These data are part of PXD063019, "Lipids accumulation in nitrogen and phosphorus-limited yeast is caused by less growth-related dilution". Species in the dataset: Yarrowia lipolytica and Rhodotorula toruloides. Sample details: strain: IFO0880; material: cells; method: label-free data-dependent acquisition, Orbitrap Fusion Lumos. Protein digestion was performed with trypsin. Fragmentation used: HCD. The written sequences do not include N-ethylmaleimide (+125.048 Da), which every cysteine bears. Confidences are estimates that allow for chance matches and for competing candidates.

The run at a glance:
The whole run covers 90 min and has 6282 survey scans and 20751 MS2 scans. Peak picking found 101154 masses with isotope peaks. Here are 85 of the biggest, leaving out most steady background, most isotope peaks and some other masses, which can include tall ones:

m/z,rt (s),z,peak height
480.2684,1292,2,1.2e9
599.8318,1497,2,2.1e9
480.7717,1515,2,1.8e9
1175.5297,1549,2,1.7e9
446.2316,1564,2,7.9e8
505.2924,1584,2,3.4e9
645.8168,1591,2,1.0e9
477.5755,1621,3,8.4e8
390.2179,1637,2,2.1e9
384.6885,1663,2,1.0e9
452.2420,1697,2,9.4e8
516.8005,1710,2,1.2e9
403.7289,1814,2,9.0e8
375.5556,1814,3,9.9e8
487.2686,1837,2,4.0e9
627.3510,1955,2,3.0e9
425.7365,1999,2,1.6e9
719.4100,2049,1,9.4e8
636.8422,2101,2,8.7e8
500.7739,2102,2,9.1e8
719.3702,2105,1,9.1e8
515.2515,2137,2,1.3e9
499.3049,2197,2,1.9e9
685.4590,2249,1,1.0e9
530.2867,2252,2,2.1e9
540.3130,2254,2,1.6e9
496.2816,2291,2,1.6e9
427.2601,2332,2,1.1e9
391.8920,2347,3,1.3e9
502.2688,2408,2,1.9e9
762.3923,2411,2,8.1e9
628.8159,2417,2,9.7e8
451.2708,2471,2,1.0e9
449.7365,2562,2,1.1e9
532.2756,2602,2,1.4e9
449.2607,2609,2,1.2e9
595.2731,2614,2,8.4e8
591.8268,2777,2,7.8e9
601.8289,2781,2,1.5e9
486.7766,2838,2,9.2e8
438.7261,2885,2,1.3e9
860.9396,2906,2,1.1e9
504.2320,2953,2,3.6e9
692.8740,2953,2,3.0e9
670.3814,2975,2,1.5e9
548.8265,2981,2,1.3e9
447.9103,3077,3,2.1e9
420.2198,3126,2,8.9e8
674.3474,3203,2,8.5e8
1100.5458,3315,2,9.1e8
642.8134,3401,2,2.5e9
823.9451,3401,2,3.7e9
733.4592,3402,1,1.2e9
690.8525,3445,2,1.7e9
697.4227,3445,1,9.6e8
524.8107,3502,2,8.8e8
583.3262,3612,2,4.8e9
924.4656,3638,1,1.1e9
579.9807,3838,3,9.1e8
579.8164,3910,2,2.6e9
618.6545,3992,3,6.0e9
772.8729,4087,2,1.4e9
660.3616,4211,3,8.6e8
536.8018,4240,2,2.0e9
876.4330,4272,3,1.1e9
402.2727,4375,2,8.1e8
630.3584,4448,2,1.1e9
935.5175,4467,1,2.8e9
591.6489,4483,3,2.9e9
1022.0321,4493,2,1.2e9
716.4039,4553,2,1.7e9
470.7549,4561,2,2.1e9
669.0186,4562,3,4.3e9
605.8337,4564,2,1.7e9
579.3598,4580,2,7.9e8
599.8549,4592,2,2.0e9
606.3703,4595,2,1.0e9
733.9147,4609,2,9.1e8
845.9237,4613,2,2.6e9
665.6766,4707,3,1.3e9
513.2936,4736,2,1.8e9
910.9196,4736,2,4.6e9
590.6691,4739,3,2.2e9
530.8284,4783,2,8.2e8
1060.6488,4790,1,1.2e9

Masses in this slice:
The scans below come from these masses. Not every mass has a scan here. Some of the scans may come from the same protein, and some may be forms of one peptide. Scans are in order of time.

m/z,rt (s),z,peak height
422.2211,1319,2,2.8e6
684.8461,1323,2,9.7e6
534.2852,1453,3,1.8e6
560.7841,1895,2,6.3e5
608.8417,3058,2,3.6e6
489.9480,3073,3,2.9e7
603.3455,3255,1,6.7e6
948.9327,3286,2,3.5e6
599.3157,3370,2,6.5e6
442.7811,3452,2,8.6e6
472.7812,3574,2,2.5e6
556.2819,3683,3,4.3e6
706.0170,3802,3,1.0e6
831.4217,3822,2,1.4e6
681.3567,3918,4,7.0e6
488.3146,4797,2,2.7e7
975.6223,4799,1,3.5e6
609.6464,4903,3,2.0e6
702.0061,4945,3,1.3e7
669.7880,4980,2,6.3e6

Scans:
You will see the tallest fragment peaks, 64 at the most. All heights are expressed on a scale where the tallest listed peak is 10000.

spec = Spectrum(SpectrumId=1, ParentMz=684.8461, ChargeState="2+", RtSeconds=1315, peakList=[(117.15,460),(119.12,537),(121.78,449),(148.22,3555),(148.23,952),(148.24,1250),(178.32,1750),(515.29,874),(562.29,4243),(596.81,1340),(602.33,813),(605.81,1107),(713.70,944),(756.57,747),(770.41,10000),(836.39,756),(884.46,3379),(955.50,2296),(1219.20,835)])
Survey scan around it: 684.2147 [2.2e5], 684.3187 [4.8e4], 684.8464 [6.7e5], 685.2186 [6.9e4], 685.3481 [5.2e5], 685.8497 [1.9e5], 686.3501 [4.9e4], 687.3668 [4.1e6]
Proposed peptides:
1) ASSPAANPASPTAAR | 0.99
From: BY PROTMAP: gi|472584583|gb|EMS22169.1| integral membrane DUF1751 family protein [Rhodosporidium toruloides NP11] gi|647399311|emb|CDR43895.1| RHTO0S08e07624g1_1 [Rhodosporidium toruloides] (FGENESH: predicted gene_5.569, A0A0K3CE05)
Matched peaks: 770.41 y_8 | 562.29 y_12^2 | 884.46 y_9 | 955.50 y_10 | 596.81 y_13-H2O^2 | 605.81 y_13^2 | 515.29 y_5 | 602.33 y_6 | 836.39 b_10-H2O

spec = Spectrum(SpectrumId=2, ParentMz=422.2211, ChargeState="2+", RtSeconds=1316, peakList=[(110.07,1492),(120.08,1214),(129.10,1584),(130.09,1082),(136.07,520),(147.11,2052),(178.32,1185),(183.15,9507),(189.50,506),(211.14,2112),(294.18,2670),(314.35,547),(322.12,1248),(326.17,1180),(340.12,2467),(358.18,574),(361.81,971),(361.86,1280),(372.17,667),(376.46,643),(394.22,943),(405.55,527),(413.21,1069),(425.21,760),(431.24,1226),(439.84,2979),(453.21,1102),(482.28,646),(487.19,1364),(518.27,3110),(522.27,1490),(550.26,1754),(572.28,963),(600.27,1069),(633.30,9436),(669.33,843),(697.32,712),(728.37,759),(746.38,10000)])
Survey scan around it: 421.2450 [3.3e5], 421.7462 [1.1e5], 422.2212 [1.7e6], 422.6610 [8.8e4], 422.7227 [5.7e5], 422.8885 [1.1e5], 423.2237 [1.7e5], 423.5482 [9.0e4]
Proposed peptides:
1) PLDSHFK | 0.99
From: Putative ribosomal protein (FGENESH: predicted gene_10.2, A0A0K3CI39)
Matched peaks: 746.38 y_6 | 183.15 a_2 | 633.30 y_5 | 518.27 y_4 | 294.18 y_2 | 340.12 int. DSH | 211.14 b_2 | 147.11 y_1 | 550.26 b_5 | 129.10 y_1-H2O | 110.07 immonium H | 522.27 a_5 | 487.19 int. DSHF | 322.12 int. DSH-H2O | 431.24 y_3 | 120.08 immonium F | 326.17 b_3 | 453.21 int. LDSH | 130.09 y_1-NH3 | 413.21 p-H2O^2 | 669.33 a_6 | 728.37 y_6-H2O | 697.32 b_6 | 372.17 int. SHF

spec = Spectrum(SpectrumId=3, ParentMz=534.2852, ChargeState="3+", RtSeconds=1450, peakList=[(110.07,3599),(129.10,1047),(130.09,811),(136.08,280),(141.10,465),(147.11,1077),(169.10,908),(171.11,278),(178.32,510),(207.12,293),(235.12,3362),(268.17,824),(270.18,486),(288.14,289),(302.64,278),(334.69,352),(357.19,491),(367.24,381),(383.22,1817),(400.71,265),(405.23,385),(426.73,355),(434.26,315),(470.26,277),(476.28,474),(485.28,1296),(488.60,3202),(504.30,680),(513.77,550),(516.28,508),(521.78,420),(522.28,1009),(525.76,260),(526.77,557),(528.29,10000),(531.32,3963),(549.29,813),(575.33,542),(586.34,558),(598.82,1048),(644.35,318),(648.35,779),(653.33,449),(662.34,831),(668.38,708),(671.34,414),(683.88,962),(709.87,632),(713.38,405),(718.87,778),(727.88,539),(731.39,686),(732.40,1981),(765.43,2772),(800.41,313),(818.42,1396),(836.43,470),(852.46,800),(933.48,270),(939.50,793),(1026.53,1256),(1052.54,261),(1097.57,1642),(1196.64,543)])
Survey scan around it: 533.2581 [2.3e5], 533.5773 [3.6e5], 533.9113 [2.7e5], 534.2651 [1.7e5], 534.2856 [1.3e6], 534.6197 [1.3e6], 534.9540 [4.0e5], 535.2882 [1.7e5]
Proposed peptides:
1) HPAVVASSSPHPSSLK | 0.99
From: Ribonuclease H (FGENESH: predicted gene_1.174, A0A0K3C651)
Matched peaks: 528.29 p-H2O^3 | 531.32 y_5 | 110.07 immonium H | 235.12 b_2 | 488.60 y_15^3 | 765.43 y_7 | 732.40 y_15^2 | 383.22 y_7^2 | 1097.57 y_11 | 818.42 b_9-H2O | 1026.53 y_10 | 147.11 y_1 | 598.82 y_12^2 | 129.10 y_1-H2O | 683.88 y_14^2 | 169.10 int. PA | 662.34 b_14-H2O^2 | 268.17 int. PAV | 549.29 y_11^2 | 130.09 y_1-NH3 | 852.46 y_8 | 939.50 y_9 | 648.35 y_13^2 | 718.87 b_15-H2O^2 | 668.38 y_6 | 731.39 b_8-H2O | 504.30 b_5 | 526.77 b_11-H2O^2 | 513.77 y_10^2 | 1196.64 y_12 | 575.33 b_6 | 727.88 b_15^2 | 270.18 int. AVV | 836.43 b_9 | 141.10 int. PA-CO | 671.34 b_14^2 | 405.23 b_4 | 367.24 int. PAVV | 426.73 y_8^2 | 334.69 y_6^2 | 644.35 b_7-H2O | 434.26 y_4 | 207.12 a_2 | 288.14 b_3-H2O | 470.26 y_9^2 | 933.48 b_10 | 1052.54 b_11-H2O

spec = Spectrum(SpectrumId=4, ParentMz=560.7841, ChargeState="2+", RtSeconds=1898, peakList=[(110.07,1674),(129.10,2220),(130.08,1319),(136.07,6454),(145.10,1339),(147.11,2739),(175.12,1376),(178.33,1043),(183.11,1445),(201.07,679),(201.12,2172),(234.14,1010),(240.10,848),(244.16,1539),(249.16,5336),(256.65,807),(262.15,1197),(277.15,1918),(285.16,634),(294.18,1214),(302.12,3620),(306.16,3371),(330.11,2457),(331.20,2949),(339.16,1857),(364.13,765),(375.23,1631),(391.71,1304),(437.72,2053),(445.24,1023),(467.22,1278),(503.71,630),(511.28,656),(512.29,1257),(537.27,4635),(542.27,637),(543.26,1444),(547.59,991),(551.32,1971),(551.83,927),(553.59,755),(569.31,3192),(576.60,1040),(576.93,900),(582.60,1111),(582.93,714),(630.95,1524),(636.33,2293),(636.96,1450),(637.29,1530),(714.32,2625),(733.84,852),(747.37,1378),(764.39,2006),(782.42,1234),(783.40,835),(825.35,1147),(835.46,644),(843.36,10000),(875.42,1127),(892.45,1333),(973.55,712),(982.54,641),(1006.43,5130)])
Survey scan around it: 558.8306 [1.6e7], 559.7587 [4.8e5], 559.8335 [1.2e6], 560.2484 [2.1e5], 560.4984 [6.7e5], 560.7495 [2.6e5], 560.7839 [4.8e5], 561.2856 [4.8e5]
Proposed peptides:
1) EVQQVGGEFK | 0.98
From: Putative ribosomal protein (FGENESH: predicted gene_10.2, A0A0K3CI39)
Matched peaks: 537.27 y_5 | 147.11 y_1 | 636.33 y_6 | 129.10 y_1-H2O | 201.12 a_2 | 437.72 y_8-H2O^2 | 764.39 y_7 | 277.15 y_2-NH3 | 339.16 b_3-H2O | 747.37 y_7-NH3 | 892.45 y_8 | 130.08 y_1-NH3 | 467.22 b_4-H2O | 294.18 y_2 | 875.42 y_8-NH3

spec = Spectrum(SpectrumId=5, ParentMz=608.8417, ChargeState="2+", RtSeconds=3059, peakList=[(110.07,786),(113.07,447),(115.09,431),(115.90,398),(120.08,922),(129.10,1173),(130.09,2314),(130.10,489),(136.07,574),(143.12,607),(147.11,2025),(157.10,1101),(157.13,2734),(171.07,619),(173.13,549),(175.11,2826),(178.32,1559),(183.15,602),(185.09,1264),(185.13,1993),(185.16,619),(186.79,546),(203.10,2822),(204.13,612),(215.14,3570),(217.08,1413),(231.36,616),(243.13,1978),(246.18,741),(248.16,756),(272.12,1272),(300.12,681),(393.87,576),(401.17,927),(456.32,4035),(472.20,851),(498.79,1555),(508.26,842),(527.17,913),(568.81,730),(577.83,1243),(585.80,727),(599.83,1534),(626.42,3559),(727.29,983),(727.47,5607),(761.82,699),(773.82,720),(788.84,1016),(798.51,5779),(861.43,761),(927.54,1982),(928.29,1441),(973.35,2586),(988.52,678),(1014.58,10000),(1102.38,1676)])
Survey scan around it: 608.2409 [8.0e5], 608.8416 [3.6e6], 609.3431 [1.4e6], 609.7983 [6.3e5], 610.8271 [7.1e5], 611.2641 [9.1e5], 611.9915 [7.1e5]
Proposed peptides:
1) TTSEATGLPLVK | 0.99
From: BY PROTMAP: gi|472581706|gb|EMS19429.1| START-like domain protein [Rhodosporidium toruloides NP11] gi|647398330|emb|CDR42139.1| RHTO0S06e10242g1_1 [Rhodosporidium toruloides] (FGENESH: predicted gene_3.589, A0A0K3CCJ0)
Matched peaks: 1014.58 y_10 | 798.51 y_8 | 727.47 y_7 | 456.32 y_4 | 626.42 y_6 | 175.11 a_2 | 203.10 b_2 | 130.09 y_1-NH3 | 147.11 y_1 | 927.54 y_9 | 498.79 y_10-H2O^2 | 599.83 p-H2O^2 | 217.08 int. SE | 272.12 b_3-H2O | 185.09 b_2-H2O | 129.10 y_1-H2O | 401.17 b_4-H2O | 472.20 b_5-H2O | 246.18 y_2

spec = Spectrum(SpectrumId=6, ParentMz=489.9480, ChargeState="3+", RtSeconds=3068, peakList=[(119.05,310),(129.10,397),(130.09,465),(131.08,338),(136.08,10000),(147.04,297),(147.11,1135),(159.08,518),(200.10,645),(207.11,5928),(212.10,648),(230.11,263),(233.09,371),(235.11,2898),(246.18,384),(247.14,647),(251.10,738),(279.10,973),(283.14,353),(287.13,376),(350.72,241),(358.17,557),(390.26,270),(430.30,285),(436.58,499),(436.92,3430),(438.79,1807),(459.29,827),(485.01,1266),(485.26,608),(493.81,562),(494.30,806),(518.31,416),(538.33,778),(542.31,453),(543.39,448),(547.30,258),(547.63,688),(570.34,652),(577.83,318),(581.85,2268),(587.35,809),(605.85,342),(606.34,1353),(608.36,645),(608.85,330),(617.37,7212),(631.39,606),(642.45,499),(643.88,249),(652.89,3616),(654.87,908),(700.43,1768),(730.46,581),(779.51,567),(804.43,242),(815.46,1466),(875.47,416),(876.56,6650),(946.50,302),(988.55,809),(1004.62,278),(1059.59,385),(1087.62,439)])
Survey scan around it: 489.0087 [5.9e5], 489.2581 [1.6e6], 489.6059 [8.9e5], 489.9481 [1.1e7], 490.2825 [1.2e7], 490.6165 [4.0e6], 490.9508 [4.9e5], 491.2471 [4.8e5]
Proposed peptides:
1) YAASAQPHVLALVK | 0.99
From: Putative ribosomal protein (FGENESH: predicted gene_10.2, A0A0K3CI39)
Matched peaks: 136.08 immonium Y | 617.37 y_12^2 | 876.56 y_8 | 207.11 a_2 | 652.89 y_13^2 | 235.11 b_2 | 581.85 y_11^2 | 438.79 y_8^2 | 147.11 y_1 | 494.30 y_9-NH3^2 | 538.33 y_10^2 | 212.10 int. AAS-H2O | 200.10 int. AQ | 608.36 y_12-H2O^2 | 631.39 int. PHVLAL | 779.51 y_7 | 358.17 int. ASAQ | 159.08 int. AS | 642.45 y_6 | 130.09 y_1-NH3 | 543.39 y_5 | 518.31 int. PHVLA | 129.10 y_1-H2O | 246.18 y_2 | 287.13 int. SAQ | 131.08 int. AS-CO | 430.30 y_4 | 1004.62 y_9 | 390.26 y_7^2 | 230.11 int. AAS | 643.88 y_13-H2O^2

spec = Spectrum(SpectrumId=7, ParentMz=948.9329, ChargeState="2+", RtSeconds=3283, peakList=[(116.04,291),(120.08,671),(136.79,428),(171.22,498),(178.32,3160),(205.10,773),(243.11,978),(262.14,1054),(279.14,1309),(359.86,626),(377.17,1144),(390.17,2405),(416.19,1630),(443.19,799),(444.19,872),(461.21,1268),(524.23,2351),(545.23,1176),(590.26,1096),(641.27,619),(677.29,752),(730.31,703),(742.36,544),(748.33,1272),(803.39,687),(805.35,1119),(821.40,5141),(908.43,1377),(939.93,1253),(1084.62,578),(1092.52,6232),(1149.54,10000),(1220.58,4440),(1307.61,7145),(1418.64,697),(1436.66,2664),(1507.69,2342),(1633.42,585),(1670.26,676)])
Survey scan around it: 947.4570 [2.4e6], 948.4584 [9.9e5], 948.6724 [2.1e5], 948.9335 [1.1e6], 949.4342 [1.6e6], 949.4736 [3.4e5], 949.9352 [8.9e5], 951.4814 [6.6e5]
Proposed peptides:
1) FGGQAESAGPSSPSLFDDK | 0.99
From: RNA binding protein (AAT19DRAFT_9490, A0A2T0A2D0)
Matched peaks: 1149.54 y_11 | 1307.61 y_13 | 1092.52 y_10 | 821.40 y_7 | 1220.58 y_12 | 1436.66 y_14 | 390.17 b_4 | 524.23 y_4 | 1507.69 y_15 | 908.43 y_8 | 748.33 b_8 | 461.21 b_5 | 939.93 p-H2O^2 | 377.17 y_3 | 805.35 b_9 | 590.26 b_6 | 262.14 y_2 | 243.11 int. GGQ | 444.19 b_5-NH3 | 205.10 b_2 | 677.29 b_7 | 730.31 b_8-H2O | 1418.64 y_14-H2O | 803.39 y_7-H2O | 120.08 immonium F

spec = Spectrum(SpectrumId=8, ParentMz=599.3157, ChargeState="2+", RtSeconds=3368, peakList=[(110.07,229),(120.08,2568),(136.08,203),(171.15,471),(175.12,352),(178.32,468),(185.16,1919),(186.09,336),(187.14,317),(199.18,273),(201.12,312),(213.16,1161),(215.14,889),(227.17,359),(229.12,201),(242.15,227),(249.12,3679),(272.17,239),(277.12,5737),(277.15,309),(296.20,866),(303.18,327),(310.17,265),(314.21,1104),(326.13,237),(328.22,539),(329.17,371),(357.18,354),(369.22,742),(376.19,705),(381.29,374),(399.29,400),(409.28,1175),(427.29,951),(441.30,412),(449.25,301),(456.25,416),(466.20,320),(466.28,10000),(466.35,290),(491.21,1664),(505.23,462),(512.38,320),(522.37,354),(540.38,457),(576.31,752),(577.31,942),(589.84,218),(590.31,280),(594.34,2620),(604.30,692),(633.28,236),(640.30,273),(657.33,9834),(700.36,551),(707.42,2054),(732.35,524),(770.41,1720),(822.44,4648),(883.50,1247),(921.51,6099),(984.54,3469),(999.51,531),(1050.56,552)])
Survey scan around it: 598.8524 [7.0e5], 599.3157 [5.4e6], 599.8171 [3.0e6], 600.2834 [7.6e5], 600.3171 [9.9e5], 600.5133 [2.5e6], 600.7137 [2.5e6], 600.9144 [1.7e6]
Proposed peptides:
1) FEVDIQPPPR | 0.99
From: Ubiquitin-conjugating enzyme/RWD-like protein (AAT19DRAFT_9901, A0A2T0A1A1)
Matched peaks: 466.28 y_4 | 921.51 y_8 | 277.12 b_2 | 822.44 y_7 | 249.12 a_2 | 594.34 y_5 | 120.08 immonium F | 707.42 y_6 | 491.21 b_4 | 577.31 y_5-NH3 | 369.22 y_3 | 376.19 b_3 | 604.30 b_5 | 1050.56 y_9 | 732.35 b_6 | 456.25 int. VDIQ | 357.18 int. DIQ | 175.12 y_1 | 201.12 int. EV-CO | 449.25 y_4-NH3 | 590.31 p-H2O^2 | 272.17 y_2 | 242.15 int. IQ | 229.12 int. EV
Looks chimeric with: LVTLIPQEQR, charge 2, m/z 598.85; its peaks: 213.16 b_2 | 303.18 y_2 | 314.21 b_3 | 427.29 b_4 | 540.38 b_5 | 657.33 y_5 | 770.41 y_6 | 883.50 y_7 | 984.54 y_8

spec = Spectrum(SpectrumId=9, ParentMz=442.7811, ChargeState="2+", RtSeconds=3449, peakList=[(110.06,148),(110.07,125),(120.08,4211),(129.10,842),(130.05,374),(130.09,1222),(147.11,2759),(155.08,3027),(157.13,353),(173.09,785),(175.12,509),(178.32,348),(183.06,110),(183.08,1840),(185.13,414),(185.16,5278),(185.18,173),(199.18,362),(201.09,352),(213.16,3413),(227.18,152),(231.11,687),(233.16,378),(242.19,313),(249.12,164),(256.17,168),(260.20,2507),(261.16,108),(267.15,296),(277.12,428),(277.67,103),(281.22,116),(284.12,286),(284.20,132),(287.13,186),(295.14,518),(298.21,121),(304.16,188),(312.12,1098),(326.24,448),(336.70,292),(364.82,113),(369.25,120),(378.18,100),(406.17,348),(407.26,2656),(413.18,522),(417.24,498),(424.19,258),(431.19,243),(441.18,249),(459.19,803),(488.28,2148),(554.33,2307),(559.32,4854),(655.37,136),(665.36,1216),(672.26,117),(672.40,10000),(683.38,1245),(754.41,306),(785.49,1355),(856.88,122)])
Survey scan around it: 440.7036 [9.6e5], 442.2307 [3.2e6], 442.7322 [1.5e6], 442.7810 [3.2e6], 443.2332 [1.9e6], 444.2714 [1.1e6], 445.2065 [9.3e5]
Proposed peptides:
1) VLLAALER | 0.98
From: Dynein heavy chain, cytoplasmic (FGENESH: predicted gene_1.107, A0A0K3CAS4)
Matched peaks: 672.40 y_6 | 185.16 a_2 | 559.32 y_5 | 213.16 b_2 | 488.28 y_4 | 785.49 y_7 | 175.12 y_1 | 417.24 y_3 | 326.24 b_3 | 185.13 int. LA | 199.18 int. LL-CO | 157.13 int. LA-CO | 336.70 y_6^2 | 304.16 y_2 | 287.13 y_2-NH3 | 256.17 int. LAA | 227.18 int. LL | 655.37 y_6-NH3 | 298.21 int. LLA | 369.25 int. LLAA
Looks chimeric with: EAEFFLK, charge 2, m/z 442.23; its peaks: 147.11 y_1 | 201.09 b_2 | 260.20 y_2 | 407.26 y_3 | 554.33 y_4 | 683.38 y_5 | 754.41 y_6

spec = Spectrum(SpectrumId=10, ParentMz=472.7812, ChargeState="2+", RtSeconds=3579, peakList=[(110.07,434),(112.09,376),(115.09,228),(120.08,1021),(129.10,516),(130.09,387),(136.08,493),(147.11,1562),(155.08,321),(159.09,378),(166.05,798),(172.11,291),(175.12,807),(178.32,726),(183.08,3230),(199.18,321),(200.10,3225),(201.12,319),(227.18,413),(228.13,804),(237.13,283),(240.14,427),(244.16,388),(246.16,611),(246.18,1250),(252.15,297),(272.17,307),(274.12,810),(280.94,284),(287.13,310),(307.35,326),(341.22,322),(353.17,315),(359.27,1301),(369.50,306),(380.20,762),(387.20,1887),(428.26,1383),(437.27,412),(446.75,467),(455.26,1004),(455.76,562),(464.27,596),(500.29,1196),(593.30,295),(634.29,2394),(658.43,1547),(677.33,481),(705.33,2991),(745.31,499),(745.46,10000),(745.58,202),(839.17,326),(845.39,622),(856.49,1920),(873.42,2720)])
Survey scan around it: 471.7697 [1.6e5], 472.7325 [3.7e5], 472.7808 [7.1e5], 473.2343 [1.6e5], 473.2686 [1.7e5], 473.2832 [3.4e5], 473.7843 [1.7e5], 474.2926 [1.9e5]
Proposed peptides:
1) AQSWLLVK | 0.90
From: Ribonuclease H (FGENESH: predicted gene_1.174, A0A0K3C651)
Matched peaks: 745.46 y_6 | 183.08 b_2-NH3 | 200.10 b_2 | 856.49 y_7-NH3 | 387.20 int. SWL | 147.11 y_1 | 658.43 y_5 | 428.26 y_7-H2O^2 | 359.27 y_3 | 246.18 y_2 | 500.29 int. SWLL | 274.12 int. SW | 464.27 p-NH3^2 | 129.10 y_1-H2O | 227.18 int. LL | 130.09 y_1-NH3 | 159.09 immonium W | 199.18 int. LL-CO | 287.13 b_3 | 172.11 a_2

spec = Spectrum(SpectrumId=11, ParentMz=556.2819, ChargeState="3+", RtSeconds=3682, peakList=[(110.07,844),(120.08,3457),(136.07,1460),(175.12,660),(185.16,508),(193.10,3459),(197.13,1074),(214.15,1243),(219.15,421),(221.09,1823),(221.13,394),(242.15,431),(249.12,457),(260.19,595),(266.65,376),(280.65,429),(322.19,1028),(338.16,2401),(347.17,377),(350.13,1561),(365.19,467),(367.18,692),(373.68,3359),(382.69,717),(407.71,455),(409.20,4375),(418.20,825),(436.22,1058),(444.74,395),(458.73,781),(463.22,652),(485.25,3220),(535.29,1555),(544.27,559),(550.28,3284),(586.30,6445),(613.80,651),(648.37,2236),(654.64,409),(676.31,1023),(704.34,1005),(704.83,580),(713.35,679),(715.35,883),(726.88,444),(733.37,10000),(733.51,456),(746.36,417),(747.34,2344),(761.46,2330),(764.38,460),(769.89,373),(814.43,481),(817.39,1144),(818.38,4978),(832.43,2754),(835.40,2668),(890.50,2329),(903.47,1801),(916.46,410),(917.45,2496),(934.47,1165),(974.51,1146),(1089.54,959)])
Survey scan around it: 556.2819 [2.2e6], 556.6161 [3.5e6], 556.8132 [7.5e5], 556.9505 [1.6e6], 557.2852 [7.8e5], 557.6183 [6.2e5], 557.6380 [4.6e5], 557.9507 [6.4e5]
Proposed peptides:
1) QIQAHDAAVFTYFR | 0.99
From: RNase III domain-containing protein (AAT19DRAFT_12885, A0A2T0ACZ2)
Matched peaks: 733.37 y_5 | 586.30 y_4 | 818.38 b_8-NH3 | 409.20 b_8-H2O^2 | 120.08 immonium F | 373.68 b_7-H2O^2 | 550.28 p-H2O^3 | 485.25 y_3 | 832.43 y_6 | 835.40 b_8 | 917.45 b_9-NH3 | 338.16 b_6-H2O^2 | 747.34 b_7-NH3 | 903.47 y_7 | 136.07 immonium Y | 214.15 a_2 | 934.47 b_9 | 974.51 y_8 | 817.39 b_8-H2O | 322.19 y_2 | 676.31 b_6-NH3 | 704.34 y_12-H2O^2 | 1089.54 y_9 | 715.35 y_5-H2O | 110.07 immonium H | 418.20 b_8^2 | 458.73 b_9-H2O^2 | 382.69 b_7^2 | 367.18 y_5^2 | 713.35 y_12^2 | 175.12 y_1 | 613.80 y_10^2 | 704.83 y_12-NH3^2 | 814.43 y_6-H2O | 764.38 b_7 | 249.12 int. FT | 407.71 y_6-H2O^2 | 242.15 b_2 | 280.65 b_5-H2O^2 | 746.36 b_7-H2O | 916.46 b_9-H2O | 221.13 int. FT-CO | 347.17 b_6^2 | 769.89 y_13^2

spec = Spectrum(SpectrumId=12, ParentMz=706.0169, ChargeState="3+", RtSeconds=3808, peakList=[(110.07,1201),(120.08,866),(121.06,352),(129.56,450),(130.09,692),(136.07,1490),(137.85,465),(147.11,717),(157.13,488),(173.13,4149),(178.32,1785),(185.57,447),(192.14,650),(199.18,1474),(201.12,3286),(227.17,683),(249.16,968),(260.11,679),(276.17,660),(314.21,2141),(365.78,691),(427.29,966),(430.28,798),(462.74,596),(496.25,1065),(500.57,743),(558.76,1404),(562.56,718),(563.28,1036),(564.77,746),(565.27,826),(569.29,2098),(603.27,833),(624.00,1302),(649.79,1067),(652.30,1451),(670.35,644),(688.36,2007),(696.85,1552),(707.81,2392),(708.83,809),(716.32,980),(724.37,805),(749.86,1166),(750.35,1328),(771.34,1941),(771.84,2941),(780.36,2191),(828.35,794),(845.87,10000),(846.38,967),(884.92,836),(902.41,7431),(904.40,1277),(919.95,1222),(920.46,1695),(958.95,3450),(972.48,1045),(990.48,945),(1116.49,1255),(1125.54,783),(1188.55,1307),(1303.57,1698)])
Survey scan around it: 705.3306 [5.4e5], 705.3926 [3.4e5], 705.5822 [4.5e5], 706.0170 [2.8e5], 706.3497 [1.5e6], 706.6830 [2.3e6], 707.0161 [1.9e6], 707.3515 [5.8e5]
Proposed peptides: unknown

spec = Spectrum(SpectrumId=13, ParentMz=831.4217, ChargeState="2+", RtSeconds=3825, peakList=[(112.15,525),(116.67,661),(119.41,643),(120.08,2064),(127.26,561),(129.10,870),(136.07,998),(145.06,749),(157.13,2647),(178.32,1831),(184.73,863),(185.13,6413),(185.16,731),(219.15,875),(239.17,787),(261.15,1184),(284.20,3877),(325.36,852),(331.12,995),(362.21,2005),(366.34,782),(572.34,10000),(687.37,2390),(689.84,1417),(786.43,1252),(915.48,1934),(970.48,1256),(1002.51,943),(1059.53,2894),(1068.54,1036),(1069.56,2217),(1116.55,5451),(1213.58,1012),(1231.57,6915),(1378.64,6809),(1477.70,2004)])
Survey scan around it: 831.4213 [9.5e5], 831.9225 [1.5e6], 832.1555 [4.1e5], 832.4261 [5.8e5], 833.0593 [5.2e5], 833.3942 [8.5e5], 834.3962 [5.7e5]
Proposed peptides:
1) ALVFDGGSEVDPITNK | 0.99
From: RNase III domain-containing protein (AAT19DRAFT_12885, A0A2T0ACZ2)
Matched peaks: 572.34 y_5 | 1231.57 y_12 | 1378.64 y_13 | 185.13 b_2 | 1116.55 y_11 | 284.20 b_3 | 1059.53 y_10 | 157.13 a_2 | 687.37 y_6 | 120.08 immonium F | 362.21 y_3 | 1477.70 y_14 | 915.48 y_8 | 689.84 y_13^2 | 786.43 y_7 | 261.15 y_2 | 1213.58 y_12-H2O | 331.12 int. GGSE | 1002.51 y_9 | 129.10 y_1-H2O | 145.06 int. GS

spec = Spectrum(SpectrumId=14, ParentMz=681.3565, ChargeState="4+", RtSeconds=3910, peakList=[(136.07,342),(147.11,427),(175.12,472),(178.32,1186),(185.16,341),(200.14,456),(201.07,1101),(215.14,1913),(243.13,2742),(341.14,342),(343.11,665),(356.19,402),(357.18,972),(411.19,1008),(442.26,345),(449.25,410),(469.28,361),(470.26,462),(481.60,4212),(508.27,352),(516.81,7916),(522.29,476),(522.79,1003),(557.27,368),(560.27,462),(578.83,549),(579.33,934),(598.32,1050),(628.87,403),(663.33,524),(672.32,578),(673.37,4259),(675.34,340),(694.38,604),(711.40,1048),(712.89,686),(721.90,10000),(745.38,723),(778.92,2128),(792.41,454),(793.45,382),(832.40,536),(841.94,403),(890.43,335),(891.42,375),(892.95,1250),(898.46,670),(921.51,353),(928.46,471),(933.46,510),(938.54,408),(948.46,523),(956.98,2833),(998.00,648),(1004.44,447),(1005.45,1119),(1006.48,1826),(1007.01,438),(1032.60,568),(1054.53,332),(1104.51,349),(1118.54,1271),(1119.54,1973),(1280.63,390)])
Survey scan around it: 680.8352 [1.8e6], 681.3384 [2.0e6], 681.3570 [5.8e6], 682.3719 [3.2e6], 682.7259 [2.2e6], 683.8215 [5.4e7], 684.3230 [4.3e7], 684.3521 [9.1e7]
Proposed peptides:
1) LENIQIVGACNPPTDPGRVPLTHR | 0.99
From: Dynein heavy chain, cytoplasmic (FGENESH: predicted gene_1.107, A0A0K3CAS4)
Matched peaks: 721.90 y_13^2 | 516.81 y_9^2 | 673.37 y_12^2 | 481.60 y_13^3 | 956.98 y_17^2 | 243.13 b_2 | 778.92 y_14^2 | 215.14 a_2 | 892.95 y_15^2 | 598.32 b_5 | 711.40 b_6 | 411.19 int. PPTD | 357.18 b_3 | 712.89 y_13-H2O^2 | 343.11 int. CN | 998.00 y_18-NH3^2 | 694.38 b_6-NH3 | 1032.60 y_9 | 948.46 y_17-NH3^2 | 175.12 y_1 | 928.46 y_16^2 | 470.26 b_4 | 449.25 y_12^3 | 356.19 int. NIQ | 1280.63 b_11 | 793.45 b_7-NH3 | 469.28 int. NIQI | 921.51 b_9-NH3 | 442.26 a_4

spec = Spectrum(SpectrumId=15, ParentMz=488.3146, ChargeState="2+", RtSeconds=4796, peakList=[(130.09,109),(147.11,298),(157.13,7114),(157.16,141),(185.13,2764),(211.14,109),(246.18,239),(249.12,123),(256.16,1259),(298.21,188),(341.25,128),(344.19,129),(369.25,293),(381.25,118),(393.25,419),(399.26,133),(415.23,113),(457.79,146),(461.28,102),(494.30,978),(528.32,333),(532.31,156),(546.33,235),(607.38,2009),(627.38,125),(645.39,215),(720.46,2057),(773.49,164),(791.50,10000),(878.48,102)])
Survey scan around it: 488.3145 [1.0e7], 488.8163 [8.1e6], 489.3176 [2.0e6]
Proposed peptides:
1) AIALLTFVK | 0.99
From: Putative ribosomal protein (FGENESH: predicted gene_10.2, A0A0K3CI39)
Matched peaks: 791.50 y_7 | 157.13 a_2 | 185.13 b_2 | 720.46 y_6 | 607.38 y_5 | 256.16 b_3 | 494.30 y_4 | 393.25 y_3 | 147.11 y_1 | 369.25 b_4 | 246.18 y_2 | 298.21 int. IAL | 773.49 y_7-H2O | 399.26 int. ALLT | 341.25 a_4 | 249.12 int. TF | 130.09 y_1-NH3 | 461.28 int. LTFV

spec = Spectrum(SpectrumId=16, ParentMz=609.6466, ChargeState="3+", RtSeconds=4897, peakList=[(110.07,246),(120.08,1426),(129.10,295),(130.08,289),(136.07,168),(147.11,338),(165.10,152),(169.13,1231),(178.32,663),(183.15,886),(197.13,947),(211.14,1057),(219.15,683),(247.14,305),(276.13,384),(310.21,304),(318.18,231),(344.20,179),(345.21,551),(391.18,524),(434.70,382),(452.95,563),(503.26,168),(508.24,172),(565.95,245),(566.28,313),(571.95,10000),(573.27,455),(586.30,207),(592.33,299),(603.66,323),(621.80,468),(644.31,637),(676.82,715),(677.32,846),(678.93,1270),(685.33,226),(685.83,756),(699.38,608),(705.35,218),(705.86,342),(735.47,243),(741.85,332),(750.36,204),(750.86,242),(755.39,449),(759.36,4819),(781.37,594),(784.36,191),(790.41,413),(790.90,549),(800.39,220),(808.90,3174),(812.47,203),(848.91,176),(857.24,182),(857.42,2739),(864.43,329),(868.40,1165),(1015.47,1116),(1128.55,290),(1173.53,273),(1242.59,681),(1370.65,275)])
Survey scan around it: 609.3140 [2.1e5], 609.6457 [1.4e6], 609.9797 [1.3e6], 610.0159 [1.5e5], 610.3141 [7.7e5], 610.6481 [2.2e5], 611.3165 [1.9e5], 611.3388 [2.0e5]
Proposed peptides:
1) LPVFQNLFSHACPTK | 0.99
From: Ribonuclease H (FGENESH: predicted gene_1.174, A0A0K3C651)
Matched peaks: 571.95 y_14^3 | 759.36 y_12^2 | 808.90 y_13^2 | 857.42 y_14^2 | 120.08 immonium F | 169.13 int. PV-CO | 868.40 y_7 | 1015.47 y_8 | 211.14 b_2 | 197.13 int. PV | 183.15 a_2 | 677.32 y_11-NH3^2 | 685.83 y_11^2 | 676.82 y_11-H2O^2 | 219.15 int. VF-CO | 1242.59 y_10 | 644.31 y_5 | 699.38 b_6 | 781.37 y_6 | 345.21 y_3 | 391.18 y_6^2 | 621.80 y_10^2 | 573.27 y_4 | 276.13 int. FQ | 434.70 y_7^2 | 147.11 y_1 | 247.14 int. VF | 310.21 b_3 | 129.10 y_1-H2O | 1128.55 y_9 | 130.08 y_1-NH3 | 1370.65 y_11 | 110.07 immonium H | 750.86 y_12-H2O^2 13C | 800.39 y_13-NH3^2 | 586.30 int. PVFQN | 750.36 y_12-H2O^2 | 812.47 b_7 | 344.20 int. PVF | 848.91 y_14-NH3^2 | 508.24 y_8^2 | 503.26 int. FQNL

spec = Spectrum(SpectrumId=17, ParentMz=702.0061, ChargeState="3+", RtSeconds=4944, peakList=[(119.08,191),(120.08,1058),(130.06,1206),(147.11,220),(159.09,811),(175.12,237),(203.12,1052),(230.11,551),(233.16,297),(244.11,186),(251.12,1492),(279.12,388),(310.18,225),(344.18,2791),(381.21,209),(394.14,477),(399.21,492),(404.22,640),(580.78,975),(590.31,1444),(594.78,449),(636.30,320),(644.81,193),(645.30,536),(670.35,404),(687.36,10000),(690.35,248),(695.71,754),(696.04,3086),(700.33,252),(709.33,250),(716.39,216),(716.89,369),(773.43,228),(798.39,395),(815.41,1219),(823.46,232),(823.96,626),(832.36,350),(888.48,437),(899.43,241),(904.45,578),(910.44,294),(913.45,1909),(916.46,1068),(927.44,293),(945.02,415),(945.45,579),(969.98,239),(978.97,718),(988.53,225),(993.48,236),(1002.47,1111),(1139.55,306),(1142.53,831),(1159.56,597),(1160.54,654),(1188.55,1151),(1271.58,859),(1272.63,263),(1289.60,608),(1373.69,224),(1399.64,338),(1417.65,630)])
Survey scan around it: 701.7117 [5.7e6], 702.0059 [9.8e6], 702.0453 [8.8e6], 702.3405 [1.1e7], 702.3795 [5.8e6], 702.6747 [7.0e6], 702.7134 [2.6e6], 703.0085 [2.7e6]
Proposed peptides:
1) FMDLSHTLGWTQPWTQR | 0.99
From: Ribonuclease H (FGENESH: predicted gene_1.174, A0A0K3C651)
Matched peaks: 687.36 y_5 | 344.18 y_5^2 | 913.45 y_15^2 | 251.12 a_2 | 590.31 y_4 | 815.41 y_6 | 1188.55 b_10 | 1002.47 b_9 | 916.46 y_7 | 120.08 immonium F | 1271.58 b_11-H2O | 1142.53 y_9-NH3 | 159.09 immonium W | 978.97 y_16^2 | 404.22 y_3 | 1417.65 b_12 | 1289.60 b_11 | 1159.56 y_9 | 945.45 b_8 | 904.45 y_15-H2O^2 | 230.11 int. TQ | 645.30 b_11^2 | 399.21 y_6-H2O^2 | 394.14 b_3 | 594.78 b_10^2 | 798.39 y_6-NH3 | 279.12 b_2 | 832.36 b_7 | 1399.64 b_12-H2O | 636.30 b_11-H2O^2 | 927.44 b_8-H2O | 700.33 b_12-H2O^2 | 709.33 b_12^2 | 899.43 y_7-NH3 | 175.12 y_1 | 1373.69 y_11 | 244.11 int. GW

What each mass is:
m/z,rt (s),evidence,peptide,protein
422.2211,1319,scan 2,PLDSHFK,Putative ribosomal protein (A0A0K3CI39)
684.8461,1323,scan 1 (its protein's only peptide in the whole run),ASSPAANPASPTAAR,BY PROTMAP: gi|472584583|gb|EMS22169.1| integral membrane DUF1751 family protein [Rhodosporidium toruloides NP11] gi|647399311|emb|CDR43895.1| RHTO0S08e07624g1_1 [Rhodosporidium toruloides] (A0A0K3CE05) (rests on one peptide)
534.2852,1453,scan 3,HPAVVASSSPHPSSLK,Ribonuclease H (A0A0K3C651)
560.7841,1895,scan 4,EVQQVGGEFK,Putative ribosomal protein (A0A0K3CI39)
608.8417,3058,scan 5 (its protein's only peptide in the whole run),TTSEATGLPLVK,BY PROTMAP: gi|472581706|gb|EMS19429.1| START-like domain protein [Rhodosporidium toruloides NP11] gi|647398330|emb|CDR42139.1| RHTO0S06e10242g1_1 [Rhodosporidium toruloides] (A0A0K3CCJ0) (rests on one peptide)
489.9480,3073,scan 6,YAASAQPHVLALVK,Putative ribosomal protein (A0A0K3CI39)
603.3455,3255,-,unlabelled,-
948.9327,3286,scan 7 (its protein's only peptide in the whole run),FGGQAESAGPSSPSLFDDK,RNA binding protein (A0A2T0A2D0) (rests on one peptide)
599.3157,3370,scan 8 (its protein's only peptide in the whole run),FEVDIQPPPR,Ubiquitin-conjugating enzyme/RWD-like protein (A0A2T0A1A1) (rests on one peptide)
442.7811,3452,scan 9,VLLAALER,"Dynein heavy chain, cytoplasmic (A0A0K3CAS4)"
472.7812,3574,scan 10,AQSWLLVK,Ribonuclease H (A0A0K3C651)
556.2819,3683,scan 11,QIQAHDAAVFTYFR,RNase III domain-containing protein (A0A2T0ACZ2)
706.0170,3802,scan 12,unlabelled,-
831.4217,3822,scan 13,ALVFDGGSEVDPITNK,RNase III domain-containing protein (A0A2T0ACZ2)
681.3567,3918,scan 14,LENIQIVGACNPPTDPGRVPLTHR,"Dynein heavy chain, cytoplasmic (A0A0K3CAS4)"
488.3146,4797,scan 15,AIALLTFVK,Putative ribosomal protein (A0A0K3CI39)
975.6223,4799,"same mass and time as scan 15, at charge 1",AIALLTFVK,Putative ribosomal protein (A0A0K3CI39)
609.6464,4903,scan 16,LPVFQNLFSHACPTK,Ribonuclease H (A0A0K3C651)
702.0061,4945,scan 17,FMDLSHTLGWTQPWTQR,Ribonuclease H (A0A0K3C651)
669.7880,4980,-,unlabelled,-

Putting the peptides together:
- Scans 2, 4, 6 and 15: 4 peptides of Putative ribosomal protein (FGENESH: predicted gene_10.2, A0A0K3CI39). These scans cover residues 227-235, 404-417, 1132-1138 and 1240-1249 of its 1298 residues.
- Scans 3, 10, 16 and 17: 4 peptides of Ribonuclease H (FGENESH: predicted gene_1.174, A0A0K3C651). These scans cover residues 15-30, 115-122, 187-201 and 540-556 of its 669 residues.
- Scans 9 and 14: 2 peptides of Dynein heavy chain, cytoplasmic (FGENESH: predicted gene_1.107, A0A0K3CAS4). These scans cover residues 2262-2269 and 2729-2752 of its 4364 residues.
- Scans 11 and 13: 2 peptides of RNase III domain-containing protein (AAT19DRAFT_12885, A0A2T0ACZ2). These scans cover residues 220-235 and 286-299 of its 360 residues.